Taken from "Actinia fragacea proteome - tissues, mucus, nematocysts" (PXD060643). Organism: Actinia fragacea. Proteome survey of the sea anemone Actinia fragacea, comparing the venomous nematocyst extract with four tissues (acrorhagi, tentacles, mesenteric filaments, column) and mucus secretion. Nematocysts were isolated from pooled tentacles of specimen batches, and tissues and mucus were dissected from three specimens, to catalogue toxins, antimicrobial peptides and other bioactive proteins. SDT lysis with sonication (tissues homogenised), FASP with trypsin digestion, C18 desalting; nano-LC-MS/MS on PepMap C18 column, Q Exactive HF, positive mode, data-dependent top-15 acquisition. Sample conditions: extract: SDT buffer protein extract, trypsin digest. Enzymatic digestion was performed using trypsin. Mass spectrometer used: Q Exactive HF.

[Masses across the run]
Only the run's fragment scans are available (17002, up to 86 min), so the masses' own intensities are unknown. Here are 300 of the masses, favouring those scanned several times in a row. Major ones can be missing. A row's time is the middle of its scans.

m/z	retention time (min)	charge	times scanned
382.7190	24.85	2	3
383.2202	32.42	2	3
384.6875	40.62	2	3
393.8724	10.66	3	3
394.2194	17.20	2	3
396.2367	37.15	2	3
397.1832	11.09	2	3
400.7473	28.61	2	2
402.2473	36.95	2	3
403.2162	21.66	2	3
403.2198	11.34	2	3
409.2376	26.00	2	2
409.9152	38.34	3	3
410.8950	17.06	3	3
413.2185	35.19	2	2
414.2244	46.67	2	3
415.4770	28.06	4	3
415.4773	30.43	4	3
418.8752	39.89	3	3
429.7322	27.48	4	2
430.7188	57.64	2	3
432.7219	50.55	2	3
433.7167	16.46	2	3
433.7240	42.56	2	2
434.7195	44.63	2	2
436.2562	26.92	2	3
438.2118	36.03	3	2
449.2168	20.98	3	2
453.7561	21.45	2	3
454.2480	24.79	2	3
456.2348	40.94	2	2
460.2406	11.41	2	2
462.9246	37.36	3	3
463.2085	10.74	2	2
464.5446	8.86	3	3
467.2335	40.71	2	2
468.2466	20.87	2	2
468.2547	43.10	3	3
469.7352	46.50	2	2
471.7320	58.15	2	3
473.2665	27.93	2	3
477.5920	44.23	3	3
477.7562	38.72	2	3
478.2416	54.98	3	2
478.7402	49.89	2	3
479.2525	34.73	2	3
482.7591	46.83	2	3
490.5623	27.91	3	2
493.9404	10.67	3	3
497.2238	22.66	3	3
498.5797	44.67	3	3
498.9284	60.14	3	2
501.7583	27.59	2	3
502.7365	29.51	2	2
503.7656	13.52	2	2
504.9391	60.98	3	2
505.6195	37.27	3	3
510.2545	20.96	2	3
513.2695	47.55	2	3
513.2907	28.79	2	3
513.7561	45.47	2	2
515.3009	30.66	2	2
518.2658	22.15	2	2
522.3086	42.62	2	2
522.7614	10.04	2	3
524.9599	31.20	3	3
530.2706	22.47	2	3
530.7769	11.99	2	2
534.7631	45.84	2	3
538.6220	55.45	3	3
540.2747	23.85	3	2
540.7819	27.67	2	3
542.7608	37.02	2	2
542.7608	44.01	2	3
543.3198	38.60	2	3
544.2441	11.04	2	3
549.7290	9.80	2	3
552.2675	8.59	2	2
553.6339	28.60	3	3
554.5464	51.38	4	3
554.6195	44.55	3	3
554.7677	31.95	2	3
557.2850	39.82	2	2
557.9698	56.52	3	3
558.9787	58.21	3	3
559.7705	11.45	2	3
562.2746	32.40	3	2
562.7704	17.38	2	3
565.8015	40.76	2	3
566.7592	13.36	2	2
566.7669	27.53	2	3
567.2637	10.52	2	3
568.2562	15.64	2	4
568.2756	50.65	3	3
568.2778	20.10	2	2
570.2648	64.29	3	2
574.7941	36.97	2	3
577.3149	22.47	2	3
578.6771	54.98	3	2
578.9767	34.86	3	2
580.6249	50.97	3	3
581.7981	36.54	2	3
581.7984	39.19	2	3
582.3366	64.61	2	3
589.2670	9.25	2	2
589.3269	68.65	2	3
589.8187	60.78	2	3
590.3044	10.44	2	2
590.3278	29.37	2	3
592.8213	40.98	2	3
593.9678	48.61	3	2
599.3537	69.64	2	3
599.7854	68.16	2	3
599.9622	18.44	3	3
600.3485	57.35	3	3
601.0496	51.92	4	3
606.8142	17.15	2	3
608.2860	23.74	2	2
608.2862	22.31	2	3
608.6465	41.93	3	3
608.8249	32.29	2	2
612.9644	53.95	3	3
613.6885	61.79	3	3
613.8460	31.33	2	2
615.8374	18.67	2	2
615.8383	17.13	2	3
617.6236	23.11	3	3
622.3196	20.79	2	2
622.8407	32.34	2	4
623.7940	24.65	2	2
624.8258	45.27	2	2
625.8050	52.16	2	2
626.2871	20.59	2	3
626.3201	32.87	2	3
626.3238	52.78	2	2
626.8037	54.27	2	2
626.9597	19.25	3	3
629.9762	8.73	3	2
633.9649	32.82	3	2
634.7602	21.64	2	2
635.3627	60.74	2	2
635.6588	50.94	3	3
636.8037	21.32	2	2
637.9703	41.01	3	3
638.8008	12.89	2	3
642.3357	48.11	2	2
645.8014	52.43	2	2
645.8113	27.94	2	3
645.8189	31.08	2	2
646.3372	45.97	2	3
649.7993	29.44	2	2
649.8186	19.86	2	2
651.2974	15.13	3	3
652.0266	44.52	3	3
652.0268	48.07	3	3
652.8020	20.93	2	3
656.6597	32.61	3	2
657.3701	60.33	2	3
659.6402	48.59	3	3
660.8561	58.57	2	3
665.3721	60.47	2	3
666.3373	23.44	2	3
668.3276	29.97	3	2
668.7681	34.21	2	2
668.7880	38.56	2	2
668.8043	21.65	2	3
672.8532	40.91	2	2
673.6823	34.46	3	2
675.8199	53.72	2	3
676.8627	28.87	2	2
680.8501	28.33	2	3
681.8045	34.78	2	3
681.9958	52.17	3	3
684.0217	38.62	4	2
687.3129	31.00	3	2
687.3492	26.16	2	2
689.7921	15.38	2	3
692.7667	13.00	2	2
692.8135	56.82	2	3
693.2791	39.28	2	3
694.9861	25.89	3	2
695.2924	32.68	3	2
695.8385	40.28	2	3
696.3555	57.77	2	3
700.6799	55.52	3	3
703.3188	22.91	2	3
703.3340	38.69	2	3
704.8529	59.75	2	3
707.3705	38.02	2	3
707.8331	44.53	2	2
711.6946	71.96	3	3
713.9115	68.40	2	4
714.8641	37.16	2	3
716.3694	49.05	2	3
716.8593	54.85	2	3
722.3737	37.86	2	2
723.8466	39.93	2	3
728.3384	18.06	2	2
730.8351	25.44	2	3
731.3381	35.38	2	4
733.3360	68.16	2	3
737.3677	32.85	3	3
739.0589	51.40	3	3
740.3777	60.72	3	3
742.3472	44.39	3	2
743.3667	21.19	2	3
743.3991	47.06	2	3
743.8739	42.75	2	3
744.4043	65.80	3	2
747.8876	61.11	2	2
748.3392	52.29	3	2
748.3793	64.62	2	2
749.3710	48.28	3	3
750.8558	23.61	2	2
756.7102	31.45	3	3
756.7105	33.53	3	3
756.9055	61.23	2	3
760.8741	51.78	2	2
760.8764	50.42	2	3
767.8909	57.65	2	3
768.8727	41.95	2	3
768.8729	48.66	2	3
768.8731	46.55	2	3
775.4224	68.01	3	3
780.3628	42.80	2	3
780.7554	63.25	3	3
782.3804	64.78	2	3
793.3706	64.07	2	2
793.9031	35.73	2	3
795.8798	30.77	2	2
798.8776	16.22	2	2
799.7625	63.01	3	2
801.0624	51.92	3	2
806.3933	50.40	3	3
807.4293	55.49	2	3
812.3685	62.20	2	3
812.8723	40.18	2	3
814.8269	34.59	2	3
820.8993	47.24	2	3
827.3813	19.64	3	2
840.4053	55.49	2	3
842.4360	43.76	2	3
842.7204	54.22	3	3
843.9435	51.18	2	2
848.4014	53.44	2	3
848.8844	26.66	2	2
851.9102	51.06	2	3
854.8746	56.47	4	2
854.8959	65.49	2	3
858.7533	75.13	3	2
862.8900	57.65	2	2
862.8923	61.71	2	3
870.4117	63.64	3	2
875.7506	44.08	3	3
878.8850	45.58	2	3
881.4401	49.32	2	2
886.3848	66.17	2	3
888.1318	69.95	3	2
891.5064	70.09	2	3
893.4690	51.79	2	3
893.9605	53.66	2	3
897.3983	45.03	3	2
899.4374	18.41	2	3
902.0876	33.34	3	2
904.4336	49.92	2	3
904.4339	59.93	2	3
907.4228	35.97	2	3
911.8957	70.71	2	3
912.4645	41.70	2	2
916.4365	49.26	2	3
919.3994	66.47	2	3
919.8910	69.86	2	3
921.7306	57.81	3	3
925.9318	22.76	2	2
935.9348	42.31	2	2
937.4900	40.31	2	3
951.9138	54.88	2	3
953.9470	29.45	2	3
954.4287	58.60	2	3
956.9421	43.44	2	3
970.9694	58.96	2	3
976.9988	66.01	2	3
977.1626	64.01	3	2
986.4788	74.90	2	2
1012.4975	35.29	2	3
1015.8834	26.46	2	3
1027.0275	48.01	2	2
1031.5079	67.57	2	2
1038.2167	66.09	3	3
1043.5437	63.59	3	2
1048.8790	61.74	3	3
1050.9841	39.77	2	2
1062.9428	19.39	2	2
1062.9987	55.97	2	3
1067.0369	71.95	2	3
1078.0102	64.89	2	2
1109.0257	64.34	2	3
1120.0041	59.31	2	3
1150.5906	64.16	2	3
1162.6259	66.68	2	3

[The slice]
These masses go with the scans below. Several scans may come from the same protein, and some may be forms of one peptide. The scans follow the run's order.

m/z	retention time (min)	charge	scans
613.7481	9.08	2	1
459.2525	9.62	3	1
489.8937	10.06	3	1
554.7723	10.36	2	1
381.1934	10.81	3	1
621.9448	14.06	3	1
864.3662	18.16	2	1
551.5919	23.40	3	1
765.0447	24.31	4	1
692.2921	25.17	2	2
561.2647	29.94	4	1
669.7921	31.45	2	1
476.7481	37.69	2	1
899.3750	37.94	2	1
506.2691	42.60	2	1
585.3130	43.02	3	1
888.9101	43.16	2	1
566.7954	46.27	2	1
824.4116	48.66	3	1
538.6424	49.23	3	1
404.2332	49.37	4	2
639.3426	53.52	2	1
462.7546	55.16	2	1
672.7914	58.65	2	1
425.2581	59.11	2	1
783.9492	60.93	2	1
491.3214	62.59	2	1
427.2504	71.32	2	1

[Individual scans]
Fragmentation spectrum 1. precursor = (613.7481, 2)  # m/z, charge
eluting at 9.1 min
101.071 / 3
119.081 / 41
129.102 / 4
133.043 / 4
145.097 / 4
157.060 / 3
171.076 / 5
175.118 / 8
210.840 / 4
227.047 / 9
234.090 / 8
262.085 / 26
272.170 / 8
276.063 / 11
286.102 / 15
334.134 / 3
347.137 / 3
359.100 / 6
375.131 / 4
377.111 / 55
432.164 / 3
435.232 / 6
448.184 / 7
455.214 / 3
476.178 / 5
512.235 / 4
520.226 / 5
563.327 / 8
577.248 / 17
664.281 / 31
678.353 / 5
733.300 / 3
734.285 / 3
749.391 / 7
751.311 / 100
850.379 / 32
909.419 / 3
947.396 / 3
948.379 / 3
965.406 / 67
Fragment annotation:
133.043: imm C(cam)
175.118: y1
234.090: a2
262.085: b2
276.063: internal C[+57.0215]D
359.100: b3-H2O
375.131: internal C[+57.0215]DV
377.111: b3
432.164: y3-NH3
448.184: a4
476.178: b4
520.226: y4
577.248: y5
664.281: y6
733.300: y7-H2O
734.285: y7-NH3
751.311: y7
850.379: y8
947.396: y9-H2O
948.379: y9-NH3
965.406: y9
Interpretation: TC[+57.0215]DVSSGAC[+57.0215]NR [0.99]
From: Progranulin-like (LOC116298313, A0A6P8IC93, Actinia tenebrosa)

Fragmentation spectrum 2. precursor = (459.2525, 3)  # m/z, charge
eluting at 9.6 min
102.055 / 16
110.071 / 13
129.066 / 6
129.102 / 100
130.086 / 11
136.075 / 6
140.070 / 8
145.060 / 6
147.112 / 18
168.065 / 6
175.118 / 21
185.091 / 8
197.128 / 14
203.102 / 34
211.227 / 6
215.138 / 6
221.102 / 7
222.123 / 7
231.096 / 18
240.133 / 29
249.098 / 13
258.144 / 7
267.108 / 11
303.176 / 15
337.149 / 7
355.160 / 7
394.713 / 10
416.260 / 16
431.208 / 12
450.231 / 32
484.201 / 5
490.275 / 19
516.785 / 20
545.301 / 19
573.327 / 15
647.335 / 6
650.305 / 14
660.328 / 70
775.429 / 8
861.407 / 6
Fragment annotation:
102.055: imm E
129.102: y1-H2O
130.086: y1-NH3
147.112: y1
203.102: a2
231.096: b2
240.133: internal IGS-H2O
258.144: internal IGS
516.785: y9++
573.327: y10++
647.335: y5
775.429: y6
Interpretation: TEIGSLKEENKK [0.90]
From: Optineurin-like isoform X1 (LOC116301237, A0A6P8IH05, Actinia tenebrosa)

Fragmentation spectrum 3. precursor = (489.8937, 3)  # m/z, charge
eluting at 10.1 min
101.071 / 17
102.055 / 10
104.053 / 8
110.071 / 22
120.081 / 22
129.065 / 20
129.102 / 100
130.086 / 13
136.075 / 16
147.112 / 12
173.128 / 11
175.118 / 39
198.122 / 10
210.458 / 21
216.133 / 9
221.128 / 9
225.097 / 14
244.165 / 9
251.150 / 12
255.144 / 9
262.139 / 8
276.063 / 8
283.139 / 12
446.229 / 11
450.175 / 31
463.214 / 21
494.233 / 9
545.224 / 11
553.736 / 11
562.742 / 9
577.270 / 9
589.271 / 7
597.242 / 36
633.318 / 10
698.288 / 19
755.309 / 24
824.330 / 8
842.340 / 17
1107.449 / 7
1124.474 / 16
Fragment annotation:
101.071: a2
120.081: imm F
129.065: b2
175.118: y1
198.122: internal SK-H2O
216.133: internal SK
221.128: b5++
276.063: internal C[+57.0215]D
283.139: internal PGQ
450.175: y3
553.736: y10-H2O++
562.742: y10++
597.242: y4
698.288: y5
755.309: y6
824.330: y7-H2O
842.340: y7
1107.449: y10-NH3
1124.474: y10
Interpretation: AGSKPGQSGTFC[+57.0215]DR [0.99]
From: Dickkopf-related protein 3-like (LOC116298078, A0A6P8I128, Actinia tenebrosa)

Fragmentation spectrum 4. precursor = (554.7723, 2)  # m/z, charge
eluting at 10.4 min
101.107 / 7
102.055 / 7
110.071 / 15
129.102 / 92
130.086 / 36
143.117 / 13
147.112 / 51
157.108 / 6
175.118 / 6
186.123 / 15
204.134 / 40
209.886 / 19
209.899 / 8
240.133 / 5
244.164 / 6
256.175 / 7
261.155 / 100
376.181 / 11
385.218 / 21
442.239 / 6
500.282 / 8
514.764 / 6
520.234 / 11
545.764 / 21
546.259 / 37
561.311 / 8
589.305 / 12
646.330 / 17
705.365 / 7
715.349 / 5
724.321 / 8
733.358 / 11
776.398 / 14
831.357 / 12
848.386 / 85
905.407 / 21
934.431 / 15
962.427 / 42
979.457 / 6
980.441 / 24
Fragment annotation: none
Interpretation: unknown

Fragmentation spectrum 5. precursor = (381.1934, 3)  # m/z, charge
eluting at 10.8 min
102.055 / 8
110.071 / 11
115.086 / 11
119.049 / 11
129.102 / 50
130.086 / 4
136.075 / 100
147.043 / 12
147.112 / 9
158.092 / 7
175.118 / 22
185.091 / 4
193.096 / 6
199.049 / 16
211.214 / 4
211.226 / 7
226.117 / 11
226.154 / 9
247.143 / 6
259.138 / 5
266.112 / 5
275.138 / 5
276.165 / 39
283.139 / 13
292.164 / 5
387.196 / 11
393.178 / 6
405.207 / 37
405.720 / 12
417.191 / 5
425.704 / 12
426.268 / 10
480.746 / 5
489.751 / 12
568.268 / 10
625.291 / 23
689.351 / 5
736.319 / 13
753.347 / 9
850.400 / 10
Fragment annotation:
102.055: imm E
136.075: imm Y
158.092: y1-NH3
175.118: y1
226.117: internal PQ
226.154: internal KP
259.138: b4++
275.138: b2-NH3
276.165: y2
283.139: internal PQG
292.164: b2
387.196: y3-H2O
405.207: y3
417.191: y7-NH3++
425.704: y7++
480.746: y8-H2O++
489.751: y8++
568.268: y4
625.291: y5
736.319: y6-NH3
753.347: y6
850.400: y7
Interpretation: YKPQGYETR [0.99]
From: Amyloid beta A4 precursor protein-binding family B member 1-interacting protein-like isoform X1 (LOC116299314, A0A6P8I998, Actinia tenebrosa)

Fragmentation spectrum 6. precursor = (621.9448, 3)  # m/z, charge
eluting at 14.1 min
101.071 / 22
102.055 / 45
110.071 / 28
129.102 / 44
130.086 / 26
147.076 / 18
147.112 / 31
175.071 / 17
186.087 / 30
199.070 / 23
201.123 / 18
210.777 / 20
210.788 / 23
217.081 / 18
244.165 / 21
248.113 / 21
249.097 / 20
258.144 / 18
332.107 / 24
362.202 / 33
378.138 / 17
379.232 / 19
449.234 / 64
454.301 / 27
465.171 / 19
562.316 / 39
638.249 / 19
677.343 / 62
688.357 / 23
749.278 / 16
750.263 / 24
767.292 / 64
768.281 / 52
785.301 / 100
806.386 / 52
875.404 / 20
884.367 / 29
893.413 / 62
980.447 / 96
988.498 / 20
Fragment annotation:
101.071: a1
102.055: imm E
110.071: imm H
129.102: y1-H2O
130.086: y1-NH3
147.076: internal SS-CO
147.112: y1
175.071: internal SS
199.070: internal ES-H2O
201.123: internal IS
217.081: internal ES
248.113: b2-H2O
249.097: b2-NH3
258.144: y2-NH3
332.107: internal SED
362.202: y3
378.138: b3-NH3
449.234: y4
465.171: b4-NH3
562.316: y5
638.249: b6-H2O
677.343: y6
767.292: b7-H2O
768.281: b7-NH3
785.301: b7
806.386: y7
875.404: y8-H2O
884.367: b8
893.413: y8
980.447: y9
Interpretation: QHESSSEVSSEDISSQK [0.99]
From: Optineurin-like isoform X1 (LOC116301237, A0A6P8IH05, Actinia tenebrosa)

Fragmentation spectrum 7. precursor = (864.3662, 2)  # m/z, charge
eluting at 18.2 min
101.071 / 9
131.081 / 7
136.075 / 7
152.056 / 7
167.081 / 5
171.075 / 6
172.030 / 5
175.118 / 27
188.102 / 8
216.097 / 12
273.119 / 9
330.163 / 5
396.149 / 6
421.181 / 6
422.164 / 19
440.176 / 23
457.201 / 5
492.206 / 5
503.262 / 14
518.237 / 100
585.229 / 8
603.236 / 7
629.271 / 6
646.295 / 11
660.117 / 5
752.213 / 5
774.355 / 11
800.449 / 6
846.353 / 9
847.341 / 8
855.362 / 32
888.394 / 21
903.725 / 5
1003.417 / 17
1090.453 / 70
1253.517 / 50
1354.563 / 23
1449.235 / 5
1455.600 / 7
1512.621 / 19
Fragment annotation:
101.071: a1
136.075: imm Y
175.118: y1
188.102: a2
216.097: b2
273.119: b3
421.181: y3
457.201: b5-H2O
518.237: y4
629.271: y5-NH3
646.295: y5
774.355: y6
855.362: p-H2O++
888.394: y7
1003.417: y8
1090.453: y9
1253.517: y10
1354.563: y11
1455.600: y12
1512.621: y13
Interpretation: QSGTTYSDNQQPMDR [0.99]
From: TOM1-like protein 2 isoform X1 (LOC116306054, A0A6P8IXP1, Actinia tenebrosa)

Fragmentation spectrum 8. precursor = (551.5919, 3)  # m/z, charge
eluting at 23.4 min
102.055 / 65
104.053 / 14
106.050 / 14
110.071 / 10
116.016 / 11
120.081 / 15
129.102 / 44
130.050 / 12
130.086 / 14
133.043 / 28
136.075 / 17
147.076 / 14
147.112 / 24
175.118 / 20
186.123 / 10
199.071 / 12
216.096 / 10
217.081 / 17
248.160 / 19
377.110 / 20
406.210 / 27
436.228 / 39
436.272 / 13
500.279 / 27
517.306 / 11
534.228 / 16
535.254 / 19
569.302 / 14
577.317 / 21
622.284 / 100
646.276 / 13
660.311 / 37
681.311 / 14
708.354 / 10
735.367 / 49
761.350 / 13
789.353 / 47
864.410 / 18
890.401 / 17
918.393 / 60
Fragment annotation:
102.055: imm E
129.102: y1-H2O
130.086: y1-NH3
133.043: imm C(cam)
147.112: y1
199.071: internal SE-H2O
217.081: internal SE
377.110: internal SEC[+57.0215]
406.210: y3
500.279: b4
535.254: y4
622.284: y5
660.311: b5
735.367: y6
789.353: b6
864.410: y7
890.401: a7
918.393: b7
Interpretation: IRETC[+57.0215]EELSEC[+57.0215]VK [0.99]
From: Cytochrome b-c1 complex subunit 6, mitochondrial-like (LOC116295505, A0A6P8HS37, Actinia tenebrosa)

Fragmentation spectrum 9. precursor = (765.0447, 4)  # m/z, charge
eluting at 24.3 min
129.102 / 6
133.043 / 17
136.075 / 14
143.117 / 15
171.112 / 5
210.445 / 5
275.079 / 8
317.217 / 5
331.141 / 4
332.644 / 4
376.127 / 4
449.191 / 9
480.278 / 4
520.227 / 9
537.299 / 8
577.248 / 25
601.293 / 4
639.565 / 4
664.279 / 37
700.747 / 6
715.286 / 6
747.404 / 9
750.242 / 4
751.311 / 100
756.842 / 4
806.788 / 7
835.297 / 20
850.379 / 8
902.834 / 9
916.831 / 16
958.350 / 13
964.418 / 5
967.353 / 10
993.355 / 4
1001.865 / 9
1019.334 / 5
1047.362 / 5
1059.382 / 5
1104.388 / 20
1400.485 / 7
Against scan 1, this peptide measures about 1830.67 Da heavier. Recurring here: that scan's y4, y5, y6, y7 and y8.
Fragment annotation:
133.043: imm C(cam)
136.075: imm Y
143.117: a2
171.112: b2
275.079: internal C[+57.0215]N
331.141: b3
332.644: y6++
376.127: internal SGAC[+57.0215]
449.191: y3
520.227: y4
577.248: y5
664.279: y6
700.747: b11++
751.311: y7
850.379: y8
958.350: b16-NH3++
1104.388: b18++
1400.485: b11
Interpretation: AVC[+57.0215]C[+57.0215]SDHIHC[+57.0215]C[+57.0215]PNGYTC[+57.0215]DVSSGAC[+57.0215]NR [0.90]
From: Progranulin-like (LOC116298313, A0A6P8IC93, Actinia tenebrosa)

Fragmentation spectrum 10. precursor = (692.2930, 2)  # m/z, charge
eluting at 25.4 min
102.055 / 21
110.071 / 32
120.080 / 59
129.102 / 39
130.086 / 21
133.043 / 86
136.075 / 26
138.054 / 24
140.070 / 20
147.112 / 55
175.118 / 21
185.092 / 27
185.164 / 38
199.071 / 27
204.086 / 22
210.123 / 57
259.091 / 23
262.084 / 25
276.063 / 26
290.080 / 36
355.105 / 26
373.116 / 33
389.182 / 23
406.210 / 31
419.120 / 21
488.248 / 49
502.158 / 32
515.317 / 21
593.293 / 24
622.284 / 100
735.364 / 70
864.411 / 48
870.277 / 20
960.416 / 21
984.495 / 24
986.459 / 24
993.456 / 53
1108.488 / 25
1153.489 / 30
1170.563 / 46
Relative to scan 8, this peptide measures about 269.18 Da lighter. The peaks in common include scan 8's y1, y3, y5, y6 and y7.
Fragment annotation:
102.055: a1
129.102: y1-H2O
130.086: y1-NH3
133.043: imm C(cam)
147.112: y1
373.116: b3-H2O
389.182: y3-NH3
406.210: y3
419.120: internal C[+57.0215]EE
502.158: b4-H2O
622.284: y5
735.364: y6
864.411: y7
993.456: y8
1153.489: y9
Interpretation: ETC[+57.0215]EELSEC[+57.0215]VK [0.99]
From: Cytochrome b-c1 complex subunit 6, mitochondrial-like (LOC116295505, A0A6P8HS37, Actinia tenebrosa)

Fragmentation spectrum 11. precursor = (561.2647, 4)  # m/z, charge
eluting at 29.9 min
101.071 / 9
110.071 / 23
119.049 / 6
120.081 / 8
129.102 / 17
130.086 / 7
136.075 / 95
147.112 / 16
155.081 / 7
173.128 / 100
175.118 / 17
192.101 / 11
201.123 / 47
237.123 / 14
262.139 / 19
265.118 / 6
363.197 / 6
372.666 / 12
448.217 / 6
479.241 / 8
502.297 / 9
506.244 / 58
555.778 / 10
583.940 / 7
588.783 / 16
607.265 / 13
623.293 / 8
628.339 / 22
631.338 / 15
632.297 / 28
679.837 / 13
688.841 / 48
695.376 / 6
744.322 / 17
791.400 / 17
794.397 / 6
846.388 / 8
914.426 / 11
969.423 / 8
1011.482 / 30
Fragment annotation:
110.071: imm H
136.075: imm Y
155.081: internal PG
175.118: y1
237.123: a2
265.118: b2
363.197: y3
372.666: y6++
506.244: y9++
555.778: y10++
583.940: y17+++
607.265: y5
744.322: y6
914.426: y8
1011.482: y9
Interpretation: YTDIHGATASDVPGIHEDTSR [0.90]
From: receptor protein-tyrosine kinase (LOC116295631, A0A6P8HVH2, Actinia tenebrosa)

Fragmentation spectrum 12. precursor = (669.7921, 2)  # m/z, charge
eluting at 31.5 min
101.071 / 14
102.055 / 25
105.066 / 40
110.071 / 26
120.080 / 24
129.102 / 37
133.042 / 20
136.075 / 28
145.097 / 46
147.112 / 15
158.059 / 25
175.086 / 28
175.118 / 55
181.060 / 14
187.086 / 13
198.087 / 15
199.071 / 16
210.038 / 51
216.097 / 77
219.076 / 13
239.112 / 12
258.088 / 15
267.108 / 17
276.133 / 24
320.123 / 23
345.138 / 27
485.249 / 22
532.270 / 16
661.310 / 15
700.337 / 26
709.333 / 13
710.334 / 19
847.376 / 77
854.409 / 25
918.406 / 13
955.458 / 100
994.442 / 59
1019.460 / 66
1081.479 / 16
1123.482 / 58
Fragment annotation:
101.071: imm Q
102.055: imm E
120.080: imm F
175.118: y1
198.087: b2-H2O
199.071: b2-NH3
216.097: b2
345.138: b3
532.270: y4
661.310: y5
847.376: y7
994.442: y8
1123.482: y9
Interpretation: SQEFGEEIEDR [0.99]
From: Golgin subfamily B member 1-like isoform X1 (LOC116305012, A0A6P8IUF8, Actinia tenebrosa)

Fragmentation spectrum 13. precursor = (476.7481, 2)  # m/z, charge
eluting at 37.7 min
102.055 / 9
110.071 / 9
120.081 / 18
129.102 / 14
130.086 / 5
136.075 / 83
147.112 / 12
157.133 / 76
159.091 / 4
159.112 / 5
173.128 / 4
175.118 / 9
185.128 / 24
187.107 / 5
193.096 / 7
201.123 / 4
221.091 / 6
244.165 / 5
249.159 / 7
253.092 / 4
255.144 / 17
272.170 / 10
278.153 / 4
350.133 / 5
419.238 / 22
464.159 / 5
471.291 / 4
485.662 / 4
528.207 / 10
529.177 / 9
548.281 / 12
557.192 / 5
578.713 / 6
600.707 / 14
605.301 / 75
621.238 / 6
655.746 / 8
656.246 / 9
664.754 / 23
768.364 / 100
Fragment annotation:
102.055: imm E
120.081: imm F
136.075: imm Y
157.133: a2
175.118: y1
185.128: b2
193.096: internal YG-CO
221.091: internal YG
255.144: y2-NH3
272.170: y2
350.133: internal YGE
419.238: y3
548.281: y4
605.301: y5
768.364: y6
Interpretation: ALYGEFPR [0.99]
From: dCMP deaminase (LOC116286949, A0A6P8H219, Actinia tenebrosa)

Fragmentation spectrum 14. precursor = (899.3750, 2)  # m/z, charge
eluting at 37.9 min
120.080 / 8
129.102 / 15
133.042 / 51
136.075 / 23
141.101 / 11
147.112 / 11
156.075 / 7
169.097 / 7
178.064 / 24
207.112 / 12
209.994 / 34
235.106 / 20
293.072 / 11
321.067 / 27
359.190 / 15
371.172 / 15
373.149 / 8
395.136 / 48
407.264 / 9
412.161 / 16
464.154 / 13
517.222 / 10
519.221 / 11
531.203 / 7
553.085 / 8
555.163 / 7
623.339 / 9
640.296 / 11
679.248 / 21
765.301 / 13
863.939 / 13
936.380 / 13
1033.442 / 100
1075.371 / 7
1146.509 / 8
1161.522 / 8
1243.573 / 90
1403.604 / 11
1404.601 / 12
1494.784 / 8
Fragment annotation:
129.102: y1-H2O
133.042: imm C(cam)
136.075: imm Y
147.112: y1
207.112: a2
235.106: b2
293.072: internal C[+57.0215]C[+57.0215]-CO
321.067: internal C[+57.0215]C[+57.0215]
359.190: y3
371.172: internal C[+57.0215]PL
395.136: b3
517.222: y9++
519.221: y4
531.203: internal C[+57.0215]C[+57.0215]PL
555.163: b4
679.248: y5
765.301: b6
936.380: y8
1033.442: y9
1243.573: y11
1403.604: y12
1404.601: y12 13C
Interpretation: YAC[+57.0215]C[+57.0215]PLPSAVC[+57.0215]C[+57.0215]PDK [0.99]
From: Progranulin-like (LOC116298313, A0A6P8IC93, Actinia tenebrosa)

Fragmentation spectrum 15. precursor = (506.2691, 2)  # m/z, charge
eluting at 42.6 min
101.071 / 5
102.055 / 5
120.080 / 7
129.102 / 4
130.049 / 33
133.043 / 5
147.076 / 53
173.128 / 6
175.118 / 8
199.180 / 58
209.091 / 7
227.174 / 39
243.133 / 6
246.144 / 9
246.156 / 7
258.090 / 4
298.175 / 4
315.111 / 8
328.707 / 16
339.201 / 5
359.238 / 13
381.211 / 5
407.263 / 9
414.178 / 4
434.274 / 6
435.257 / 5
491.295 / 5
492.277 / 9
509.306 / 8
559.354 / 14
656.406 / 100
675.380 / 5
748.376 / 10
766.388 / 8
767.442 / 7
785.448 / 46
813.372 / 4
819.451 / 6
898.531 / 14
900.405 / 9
Fragment annotation: none
Interpretation: no peptide assigned

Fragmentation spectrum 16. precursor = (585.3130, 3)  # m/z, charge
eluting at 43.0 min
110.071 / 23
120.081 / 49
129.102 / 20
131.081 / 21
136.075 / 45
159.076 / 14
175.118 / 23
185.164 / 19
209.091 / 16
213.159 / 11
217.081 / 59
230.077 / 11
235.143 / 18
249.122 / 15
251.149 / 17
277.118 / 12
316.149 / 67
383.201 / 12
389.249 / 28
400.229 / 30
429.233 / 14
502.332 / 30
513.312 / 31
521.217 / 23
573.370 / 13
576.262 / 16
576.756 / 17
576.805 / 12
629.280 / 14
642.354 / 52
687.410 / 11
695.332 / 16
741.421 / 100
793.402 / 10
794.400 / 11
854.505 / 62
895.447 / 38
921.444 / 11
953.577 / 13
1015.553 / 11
Fragment annotation:
110.071: imm H
136.075: imm Y
175.118: y1
209.091: b2-H2O
389.249: y3
502.332: y4
573.370: y5
576.805: y10++
687.410: y6
921.444: b8-H2O
1015.553: y9
Interpretation: EPYVIHAEQNALLTR [0.99]
From: dCMP deaminase (LOC116286949, A0A6P8H219, Actinia tenebrosa)

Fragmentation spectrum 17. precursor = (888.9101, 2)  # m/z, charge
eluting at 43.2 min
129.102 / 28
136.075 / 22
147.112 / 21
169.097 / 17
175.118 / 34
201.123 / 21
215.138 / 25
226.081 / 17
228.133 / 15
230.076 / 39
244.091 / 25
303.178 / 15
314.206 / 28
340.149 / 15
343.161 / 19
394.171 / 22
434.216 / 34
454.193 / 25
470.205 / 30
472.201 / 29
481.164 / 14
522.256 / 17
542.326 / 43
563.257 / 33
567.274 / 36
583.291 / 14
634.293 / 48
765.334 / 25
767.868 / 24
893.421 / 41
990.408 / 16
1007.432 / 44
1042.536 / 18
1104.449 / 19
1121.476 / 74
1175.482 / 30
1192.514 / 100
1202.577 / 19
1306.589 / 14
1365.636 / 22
Fragment annotation:
175.118: y1
215.138: a2
228.133: internal NL
230.076: internal DN
303.178: y2
340.149: b3-H2O
343.161: internal LDN
434.216: y3
454.193: b4-H2O
472.201: b4
563.257: y4
567.274: b5-H2O
634.293: y5
765.334: y6
990.408: y8-NH3
1007.432: y8
1104.449: y9-NH3
1121.476: y9
1175.482: y10-NH3
1192.514: y10
Interpretation: ELDNLANNQMAEMQR [0.90]
From: Optineurin-like isoform X1 (LOC116301237, A0A6P8IH05, Actinia tenebrosa)

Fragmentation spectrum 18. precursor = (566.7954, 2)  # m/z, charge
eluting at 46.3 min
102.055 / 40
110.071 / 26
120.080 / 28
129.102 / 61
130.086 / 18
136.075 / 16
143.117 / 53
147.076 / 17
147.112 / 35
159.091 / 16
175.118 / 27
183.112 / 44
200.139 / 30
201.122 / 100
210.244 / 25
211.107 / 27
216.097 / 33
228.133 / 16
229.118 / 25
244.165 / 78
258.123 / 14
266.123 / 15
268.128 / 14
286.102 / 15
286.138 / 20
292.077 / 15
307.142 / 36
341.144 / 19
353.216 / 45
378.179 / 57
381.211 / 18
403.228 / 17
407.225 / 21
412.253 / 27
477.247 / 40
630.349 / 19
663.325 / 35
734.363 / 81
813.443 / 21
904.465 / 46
Fragment annotation:
102.055: a1
129.102: y1-H2O
130.086: y1-NH3
147.112: y1
159.091: imm W
201.122: a2
211.107: b2-H2O
229.118: b2
258.123: internal AW
268.128: b3-H2O
286.138: b3
307.142: y2
378.179: y3
381.211: b4-H2O
477.247: y4
663.325: y5
734.363: y6
904.465: y8
Interpretation: EVGIAWVAC[+57.0215]K [0.99]
From: Uncharacterized protein LOC116291913 (LOC116291913, A0A6P8HGN3, Actinia tenebrosa)

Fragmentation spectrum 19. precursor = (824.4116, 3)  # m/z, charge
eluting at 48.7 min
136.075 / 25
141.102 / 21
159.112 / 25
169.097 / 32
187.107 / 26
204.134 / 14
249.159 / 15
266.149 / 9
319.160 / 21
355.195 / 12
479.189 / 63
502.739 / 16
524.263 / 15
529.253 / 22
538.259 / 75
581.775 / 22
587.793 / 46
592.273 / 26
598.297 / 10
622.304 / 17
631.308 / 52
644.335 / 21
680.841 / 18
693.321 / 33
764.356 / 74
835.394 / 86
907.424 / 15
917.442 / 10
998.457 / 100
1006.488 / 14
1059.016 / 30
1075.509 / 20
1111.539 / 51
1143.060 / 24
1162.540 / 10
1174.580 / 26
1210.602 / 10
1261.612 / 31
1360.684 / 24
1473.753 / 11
Fragment annotation: none
Interpretation: no confident match

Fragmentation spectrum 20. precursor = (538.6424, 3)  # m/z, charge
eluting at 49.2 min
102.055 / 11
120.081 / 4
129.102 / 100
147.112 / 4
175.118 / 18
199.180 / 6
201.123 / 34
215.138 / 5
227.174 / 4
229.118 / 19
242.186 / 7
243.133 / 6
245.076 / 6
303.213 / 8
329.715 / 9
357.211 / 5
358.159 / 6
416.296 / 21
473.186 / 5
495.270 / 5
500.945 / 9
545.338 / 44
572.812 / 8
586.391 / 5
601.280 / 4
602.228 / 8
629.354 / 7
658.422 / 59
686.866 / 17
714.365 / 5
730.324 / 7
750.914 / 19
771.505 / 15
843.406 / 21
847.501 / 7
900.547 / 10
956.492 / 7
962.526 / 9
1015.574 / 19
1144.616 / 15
Fragment annotation:
102.055: imm E
129.102: y1-H2O
147.112: y1
329.715: y6++
500.945: y14+++
545.338: y5
658.422: y6
714.365: b7
750.914: y14++
771.505: y7
843.406: b8
900.547: y8
956.492: b9
Interpretation: IQKSAGEEIIGVLEK [0.90]
From: guanylate cyclase (LOC116304706, A0A6P8ITT8, Actinia tenebrosa)

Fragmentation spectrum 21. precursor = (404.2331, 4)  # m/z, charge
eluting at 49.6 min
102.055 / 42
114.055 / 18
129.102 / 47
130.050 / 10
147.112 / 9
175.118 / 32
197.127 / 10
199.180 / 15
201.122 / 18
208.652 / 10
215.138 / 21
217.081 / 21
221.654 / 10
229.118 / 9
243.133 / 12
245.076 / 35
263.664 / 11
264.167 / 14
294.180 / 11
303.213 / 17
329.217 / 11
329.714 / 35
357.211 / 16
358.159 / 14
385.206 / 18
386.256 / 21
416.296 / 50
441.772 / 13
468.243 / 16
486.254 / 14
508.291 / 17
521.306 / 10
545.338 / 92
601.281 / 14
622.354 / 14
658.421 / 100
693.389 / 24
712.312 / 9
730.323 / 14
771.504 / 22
The same neutral mass as scan 20, in a different charge state and at about the same time. The peaks in common include scan 20's y1, y5, y6, y6++ and y7.
Fragment annotation:
102.055: imm E
129.102: y1-H2O
147.112: y1
264.167: y5-H2O++
329.714: y6++
386.256: y7++
441.772: y8-H2O++
545.338: y5
658.421: y6
771.504: y7
Interpretation: IQKSAGEEIIGVLEK [0.90]
From: guanylate cyclase (LOC116304706, A0A6P8ITT8, Actinia tenebrosa)

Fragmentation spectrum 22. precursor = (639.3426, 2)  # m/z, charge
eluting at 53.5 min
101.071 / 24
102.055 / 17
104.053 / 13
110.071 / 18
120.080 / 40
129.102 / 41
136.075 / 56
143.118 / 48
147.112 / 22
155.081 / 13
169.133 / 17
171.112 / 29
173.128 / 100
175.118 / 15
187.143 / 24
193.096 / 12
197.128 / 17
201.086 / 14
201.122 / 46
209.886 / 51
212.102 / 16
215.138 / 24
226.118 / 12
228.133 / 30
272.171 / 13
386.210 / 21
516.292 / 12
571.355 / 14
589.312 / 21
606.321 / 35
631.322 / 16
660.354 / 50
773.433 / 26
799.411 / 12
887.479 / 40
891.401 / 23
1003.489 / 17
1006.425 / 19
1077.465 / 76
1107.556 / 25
Fragment annotation:
102.055: imm E
129.102: y1-H2O
136.075: imm Y
143.118: a2
147.112: y1
171.112: b2
201.122: y2-NH3
228.133: b3
589.312: y5
660.354: y6
773.433: y7
887.479: y8
1107.556: y10
Interpretation: GLGYNIAEELAK [0.99]
From: Uncharacterized protein LOC116305597 (LOC116305597, A0A6P8IWC7, Actinia tenebrosa)

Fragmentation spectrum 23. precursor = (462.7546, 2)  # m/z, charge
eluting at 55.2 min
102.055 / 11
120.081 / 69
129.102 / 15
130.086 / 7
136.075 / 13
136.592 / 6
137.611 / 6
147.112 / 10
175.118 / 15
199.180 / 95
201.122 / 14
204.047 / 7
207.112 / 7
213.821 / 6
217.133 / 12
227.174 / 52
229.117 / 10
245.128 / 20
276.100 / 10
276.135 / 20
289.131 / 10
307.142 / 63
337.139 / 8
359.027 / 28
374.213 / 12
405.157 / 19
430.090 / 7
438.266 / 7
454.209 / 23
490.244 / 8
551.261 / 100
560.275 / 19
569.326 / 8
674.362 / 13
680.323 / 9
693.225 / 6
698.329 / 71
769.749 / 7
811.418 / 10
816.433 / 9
Fragment annotation:
120.081: imm F
129.102: y1-H2O
130.086: y1-NH3
147.112: y1
199.180: a2
217.133: internal FP-CO
227.174: b2
245.128: internal FP
276.135: y4++
289.131: y2-H2O
307.142: y2
405.157: internal PFC[+57.0215]
454.209: y3
551.261: y4
698.329: y5
811.418: y6
Interpretation: ILFPFC[+57.0215]K [0.99]
From: Uncharacterized protein LOC116302490 isoform X2 (LOC116302490, A0A6P8IM15, Actinia tenebrosa)

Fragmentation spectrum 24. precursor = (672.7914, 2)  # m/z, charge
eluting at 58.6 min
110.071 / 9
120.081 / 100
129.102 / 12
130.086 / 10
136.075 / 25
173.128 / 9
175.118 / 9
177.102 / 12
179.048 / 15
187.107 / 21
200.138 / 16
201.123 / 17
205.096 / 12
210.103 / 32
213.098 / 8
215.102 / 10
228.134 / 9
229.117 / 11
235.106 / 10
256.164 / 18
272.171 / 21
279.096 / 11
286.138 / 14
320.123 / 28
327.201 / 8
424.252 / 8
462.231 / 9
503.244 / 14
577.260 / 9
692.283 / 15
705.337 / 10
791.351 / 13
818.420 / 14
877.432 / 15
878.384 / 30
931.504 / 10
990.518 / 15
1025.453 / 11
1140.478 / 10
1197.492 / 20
Fragment annotation:
120.081: imm F
129.102: y1-H2O
130.086: y1-NH3
177.102: a2
187.107: internal SV
205.096: b2
215.102: internal VD
235.106: internal FS
320.123: b3
462.231: y3
577.260: y4
692.283: y5
791.351: y6
878.384: y7
1025.453: y8
1140.478: y9
1197.492: y10
Interpretation: FGDFSVDDWEK [0.99]
From: Ubiquitin carboxyl-terminal hydrolase (LOC116305570, A0A6P8IWA9, Actinia tenebrosa)

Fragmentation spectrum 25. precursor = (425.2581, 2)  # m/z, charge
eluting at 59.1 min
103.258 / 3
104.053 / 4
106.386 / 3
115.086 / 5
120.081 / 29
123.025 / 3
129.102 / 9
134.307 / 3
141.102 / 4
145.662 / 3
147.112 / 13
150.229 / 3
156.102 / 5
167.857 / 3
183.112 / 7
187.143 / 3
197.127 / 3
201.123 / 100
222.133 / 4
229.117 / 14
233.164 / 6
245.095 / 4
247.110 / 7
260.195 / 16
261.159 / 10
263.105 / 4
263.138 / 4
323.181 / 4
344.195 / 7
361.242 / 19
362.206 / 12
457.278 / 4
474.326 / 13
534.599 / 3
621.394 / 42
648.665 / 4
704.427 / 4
Fragment annotation:
120.081: imm F
129.102: y1-H2O
147.112: y1
201.123: a2
229.117: b2
233.164: internal LF-CO
260.195: y2
261.159: internal LF
344.195: internal FLT-H2O
361.242: y3
362.206: internal FLT
474.326: y4
621.394: y5
Interpretation: DLFLTLK [0.98]
From: Nudix hydrolase 20, chloroplastic-like (LOC116304990, A0A6P8IXL4, Actinia tenebrosa)

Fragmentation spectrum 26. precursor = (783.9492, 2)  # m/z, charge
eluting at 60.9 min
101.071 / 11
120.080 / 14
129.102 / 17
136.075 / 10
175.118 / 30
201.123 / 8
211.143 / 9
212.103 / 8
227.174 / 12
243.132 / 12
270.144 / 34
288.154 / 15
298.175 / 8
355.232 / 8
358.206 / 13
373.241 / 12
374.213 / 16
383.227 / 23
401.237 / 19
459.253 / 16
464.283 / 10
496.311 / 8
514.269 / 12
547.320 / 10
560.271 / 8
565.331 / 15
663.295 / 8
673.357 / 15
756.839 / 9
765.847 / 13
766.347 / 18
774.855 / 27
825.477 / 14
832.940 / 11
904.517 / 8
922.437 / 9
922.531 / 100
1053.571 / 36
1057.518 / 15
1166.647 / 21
Fragment annotation:
129.102: y1-H2O
201.123: b2
212.103: internal PN
227.174: internal LL
270.144: b3-H2O
288.154: b3
358.206: y3
373.241: a4
383.227: b4-H2O
401.237: b4
459.253: y4
464.283: internal PGPVL
496.311: b5-H2O
565.331: internal PGPVLT
825.477: y8
904.517: y9-H2O
922.531: y9
1053.571: y10
1166.647: y11
Interpretation: LSSLLMPGPVLTPNK [0.99]
From: Prosaposin-like (LOC116306814, A0A6P8IZZ5, Actinia tenebrosa)

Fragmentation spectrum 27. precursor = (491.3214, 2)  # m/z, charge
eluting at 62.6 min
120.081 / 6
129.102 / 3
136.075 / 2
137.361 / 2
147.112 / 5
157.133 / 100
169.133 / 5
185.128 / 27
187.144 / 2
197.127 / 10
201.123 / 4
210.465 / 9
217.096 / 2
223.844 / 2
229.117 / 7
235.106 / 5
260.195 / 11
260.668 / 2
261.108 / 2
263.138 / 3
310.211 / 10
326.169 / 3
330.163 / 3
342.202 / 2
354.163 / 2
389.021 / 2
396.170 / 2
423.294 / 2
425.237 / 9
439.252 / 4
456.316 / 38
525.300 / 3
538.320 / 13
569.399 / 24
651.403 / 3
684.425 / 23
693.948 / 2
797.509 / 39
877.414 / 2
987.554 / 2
Fragment annotation:
129.102: y1-H2O
147.112: y1
157.133: a2
169.133: internal PV-CO
185.128: b2
197.127: internal PV
201.123: internal LD-CO
229.117: internal LD
260.195: y2
310.211: internal LPV
326.169: internal DLP
342.202: internal ILD
423.294: internal LPVL
425.237: internal DLPV
439.252: internal LDLP
456.316: y4
569.399: y5
684.425: y6
797.509: y7
Interpretation: AILDLPVLK [0.99]
From: Uncharacterized protein LOC116307204 isoform X1 (LOC116307204, A0A6P8J5M8, Actinia tenebrosa)

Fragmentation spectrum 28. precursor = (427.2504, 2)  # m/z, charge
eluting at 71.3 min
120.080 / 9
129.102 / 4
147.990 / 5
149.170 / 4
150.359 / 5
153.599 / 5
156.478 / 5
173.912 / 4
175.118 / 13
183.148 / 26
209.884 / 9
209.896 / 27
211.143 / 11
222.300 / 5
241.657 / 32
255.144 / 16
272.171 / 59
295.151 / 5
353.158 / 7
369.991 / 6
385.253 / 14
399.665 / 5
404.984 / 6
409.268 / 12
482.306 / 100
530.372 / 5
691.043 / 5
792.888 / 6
Fragment annotation:
175.118: y1
183.148: internal PI-CO
211.143: internal PI
241.657: y4++
255.144: y2-NH3
272.171: y2
385.253: y3
482.306: y4
Interpretation: KNEPIPR [0.95]
From: Uncharacterized protein LOC116291913 (LOC116291913, A0A6P8HGN3, Actinia tenebrosa)

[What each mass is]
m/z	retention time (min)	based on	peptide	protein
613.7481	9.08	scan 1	TC[+57.0215]DVSSGAC[+57.0215]NR	Progranulin-like (A0A6P8IC93)
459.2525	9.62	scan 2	TEIGSLKEENKK	Optineurin-like isoform X1 (A0A6P8IH05)
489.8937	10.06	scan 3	AGSKPGQSGTFC[+57.0215]DR	Dickkopf-related protein 3-like (A0A6P8I128)
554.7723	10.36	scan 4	unknown	-
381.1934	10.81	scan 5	YKPQGYETR	Amyloid beta A4 precursor protein-binding family B member 1-interacting protein-like isoform X1 (A0A6P8I998)
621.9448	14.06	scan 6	QHESSSEVSSEDISSQK	Optineurin-like isoform X1 (A0A6P8IH05)
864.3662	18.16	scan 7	QSGTTYSDNQQPMDR	TOM1-like protein 2 isoform X1 (A0A6P8IXP1)
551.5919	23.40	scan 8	IRETC[+57.0215]EELSEC[+57.0215]VK	Cytochrome b-c1 complex subunit 6, mitochondrial-like (A0A6P8HS37)
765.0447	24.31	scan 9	AVC[+57.0215]C[+57.0215]SDHIHC[+57.0215]C[+57.0215]PNGYTC[+57.0215]DVSSGAC[+57.0215]NR	Progranulin-like (A0A6P8IC93)
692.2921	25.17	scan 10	ETC[+57.0215]EELSEC[+57.0215]VK	Cytochrome b-c1 complex subunit 6, mitochondrial-like (A0A6P8HS37)
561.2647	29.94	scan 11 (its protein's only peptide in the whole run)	YTDIHGATASDVPGIHEDTSR	receptor protein-tyrosine kinase (A0A6P8HVH2) (rests on one peptide)
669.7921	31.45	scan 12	SQEFGEEIEDR	Golgin subfamily B member 1-like isoform X1 (A0A6P8IUF8)
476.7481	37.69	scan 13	ALYGEFPR	dCMP deaminase (A0A6P8H219)
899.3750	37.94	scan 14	YAC[+57.0215]C[+57.0215]PLPSAVC[+57.0215]C[+57.0215]PDK	Progranulin-like (A0A6P8IC93)
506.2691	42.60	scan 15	unknown	-
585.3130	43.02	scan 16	EPYVIHAEQNALLTR	dCMP deaminase (A0A6P8H219)
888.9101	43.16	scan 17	ELDNLANNQMAEMQR	Optineurin-like isoform X1 (A0A6P8IH05)
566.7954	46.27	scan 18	EVGIAWVAC[+57.0215]K	Uncharacterized protein LOC116291913 (A0A6P8HGN3)
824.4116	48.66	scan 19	unknown	-
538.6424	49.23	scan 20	IQKSAGEEIIGVLEK	guanylate cyclase (A0A6P8ITT8)
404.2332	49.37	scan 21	IQKSAGEEIIGVLEK	guanylate cyclase (A0A6P8ITT8)
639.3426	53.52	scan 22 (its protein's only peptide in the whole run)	GLGYNIAEELAK	Uncharacterized protein LOC116305597 (A0A6P8IWC7) (rests on one peptide)
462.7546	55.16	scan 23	ILFPFC[+57.0215]K	Uncharacterized protein LOC116302490 isoform X2 (A0A6P8IM15)
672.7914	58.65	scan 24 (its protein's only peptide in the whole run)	FGDFSVDDWEK	Ubiquitin carboxyl-terminal hydrolase (A0A6P8IWA9) (rests on one peptide)
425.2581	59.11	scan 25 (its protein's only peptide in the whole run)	DLFLTLK	Nudix hydrolase 20, chloroplastic-like (A0A6P8IXL4) (rests on one peptide)
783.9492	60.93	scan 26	LSSLLMPGPVLTPNK	Prosaposin-like (A0A6P8IZZ5)
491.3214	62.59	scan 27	AILDLPVLK	Uncharacterized protein LOC116307204 isoform X1 (A0A6P8J5M8)
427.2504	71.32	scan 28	KNEPIPR	Uncharacterized protein LOC116291913 (A0A6P8HGN3)

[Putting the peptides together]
- Scans 1, 9 and 14: 3 peptides of Progranulin-like (LOC116298313, A0A6P8IC93, Actinia tenebrosa). These scans cover residues 154-179 and 306-320 of its 437 residues.
- Scans 2, 6 and 17: 3 peptides of Optineurin-like isoform X1 (LOC116301237, A0A6P8IH05, Actinia tenebrosa). These scans cover residues 221-237, 585-596 and 733-747 of its 873 residues.
- Scans 8 and 10: 2 peptides of Cytochrome b-c1 complex subunit 6, mitochondrial-like (LOC116295505, A0A6P8HS37, Actinia tenebrosa). These scans cover residues 53-65 of its 111 residues.
- Scans 13 and 16: 2 peptides of dCMP deaminase (LOC116286949, A0A6P8H219, Actinia tenebrosa). These scans cover residues 365-372 and 385-399 of its 481 residues.
- Scans 18 and 28: 2 peptides of Uncharacterized protein LOC116291913 (LOC116291913, A0A6P8HGN3, Actinia tenebrosa). These scans cover residues 133-142 and 221-227 of its 388 residues.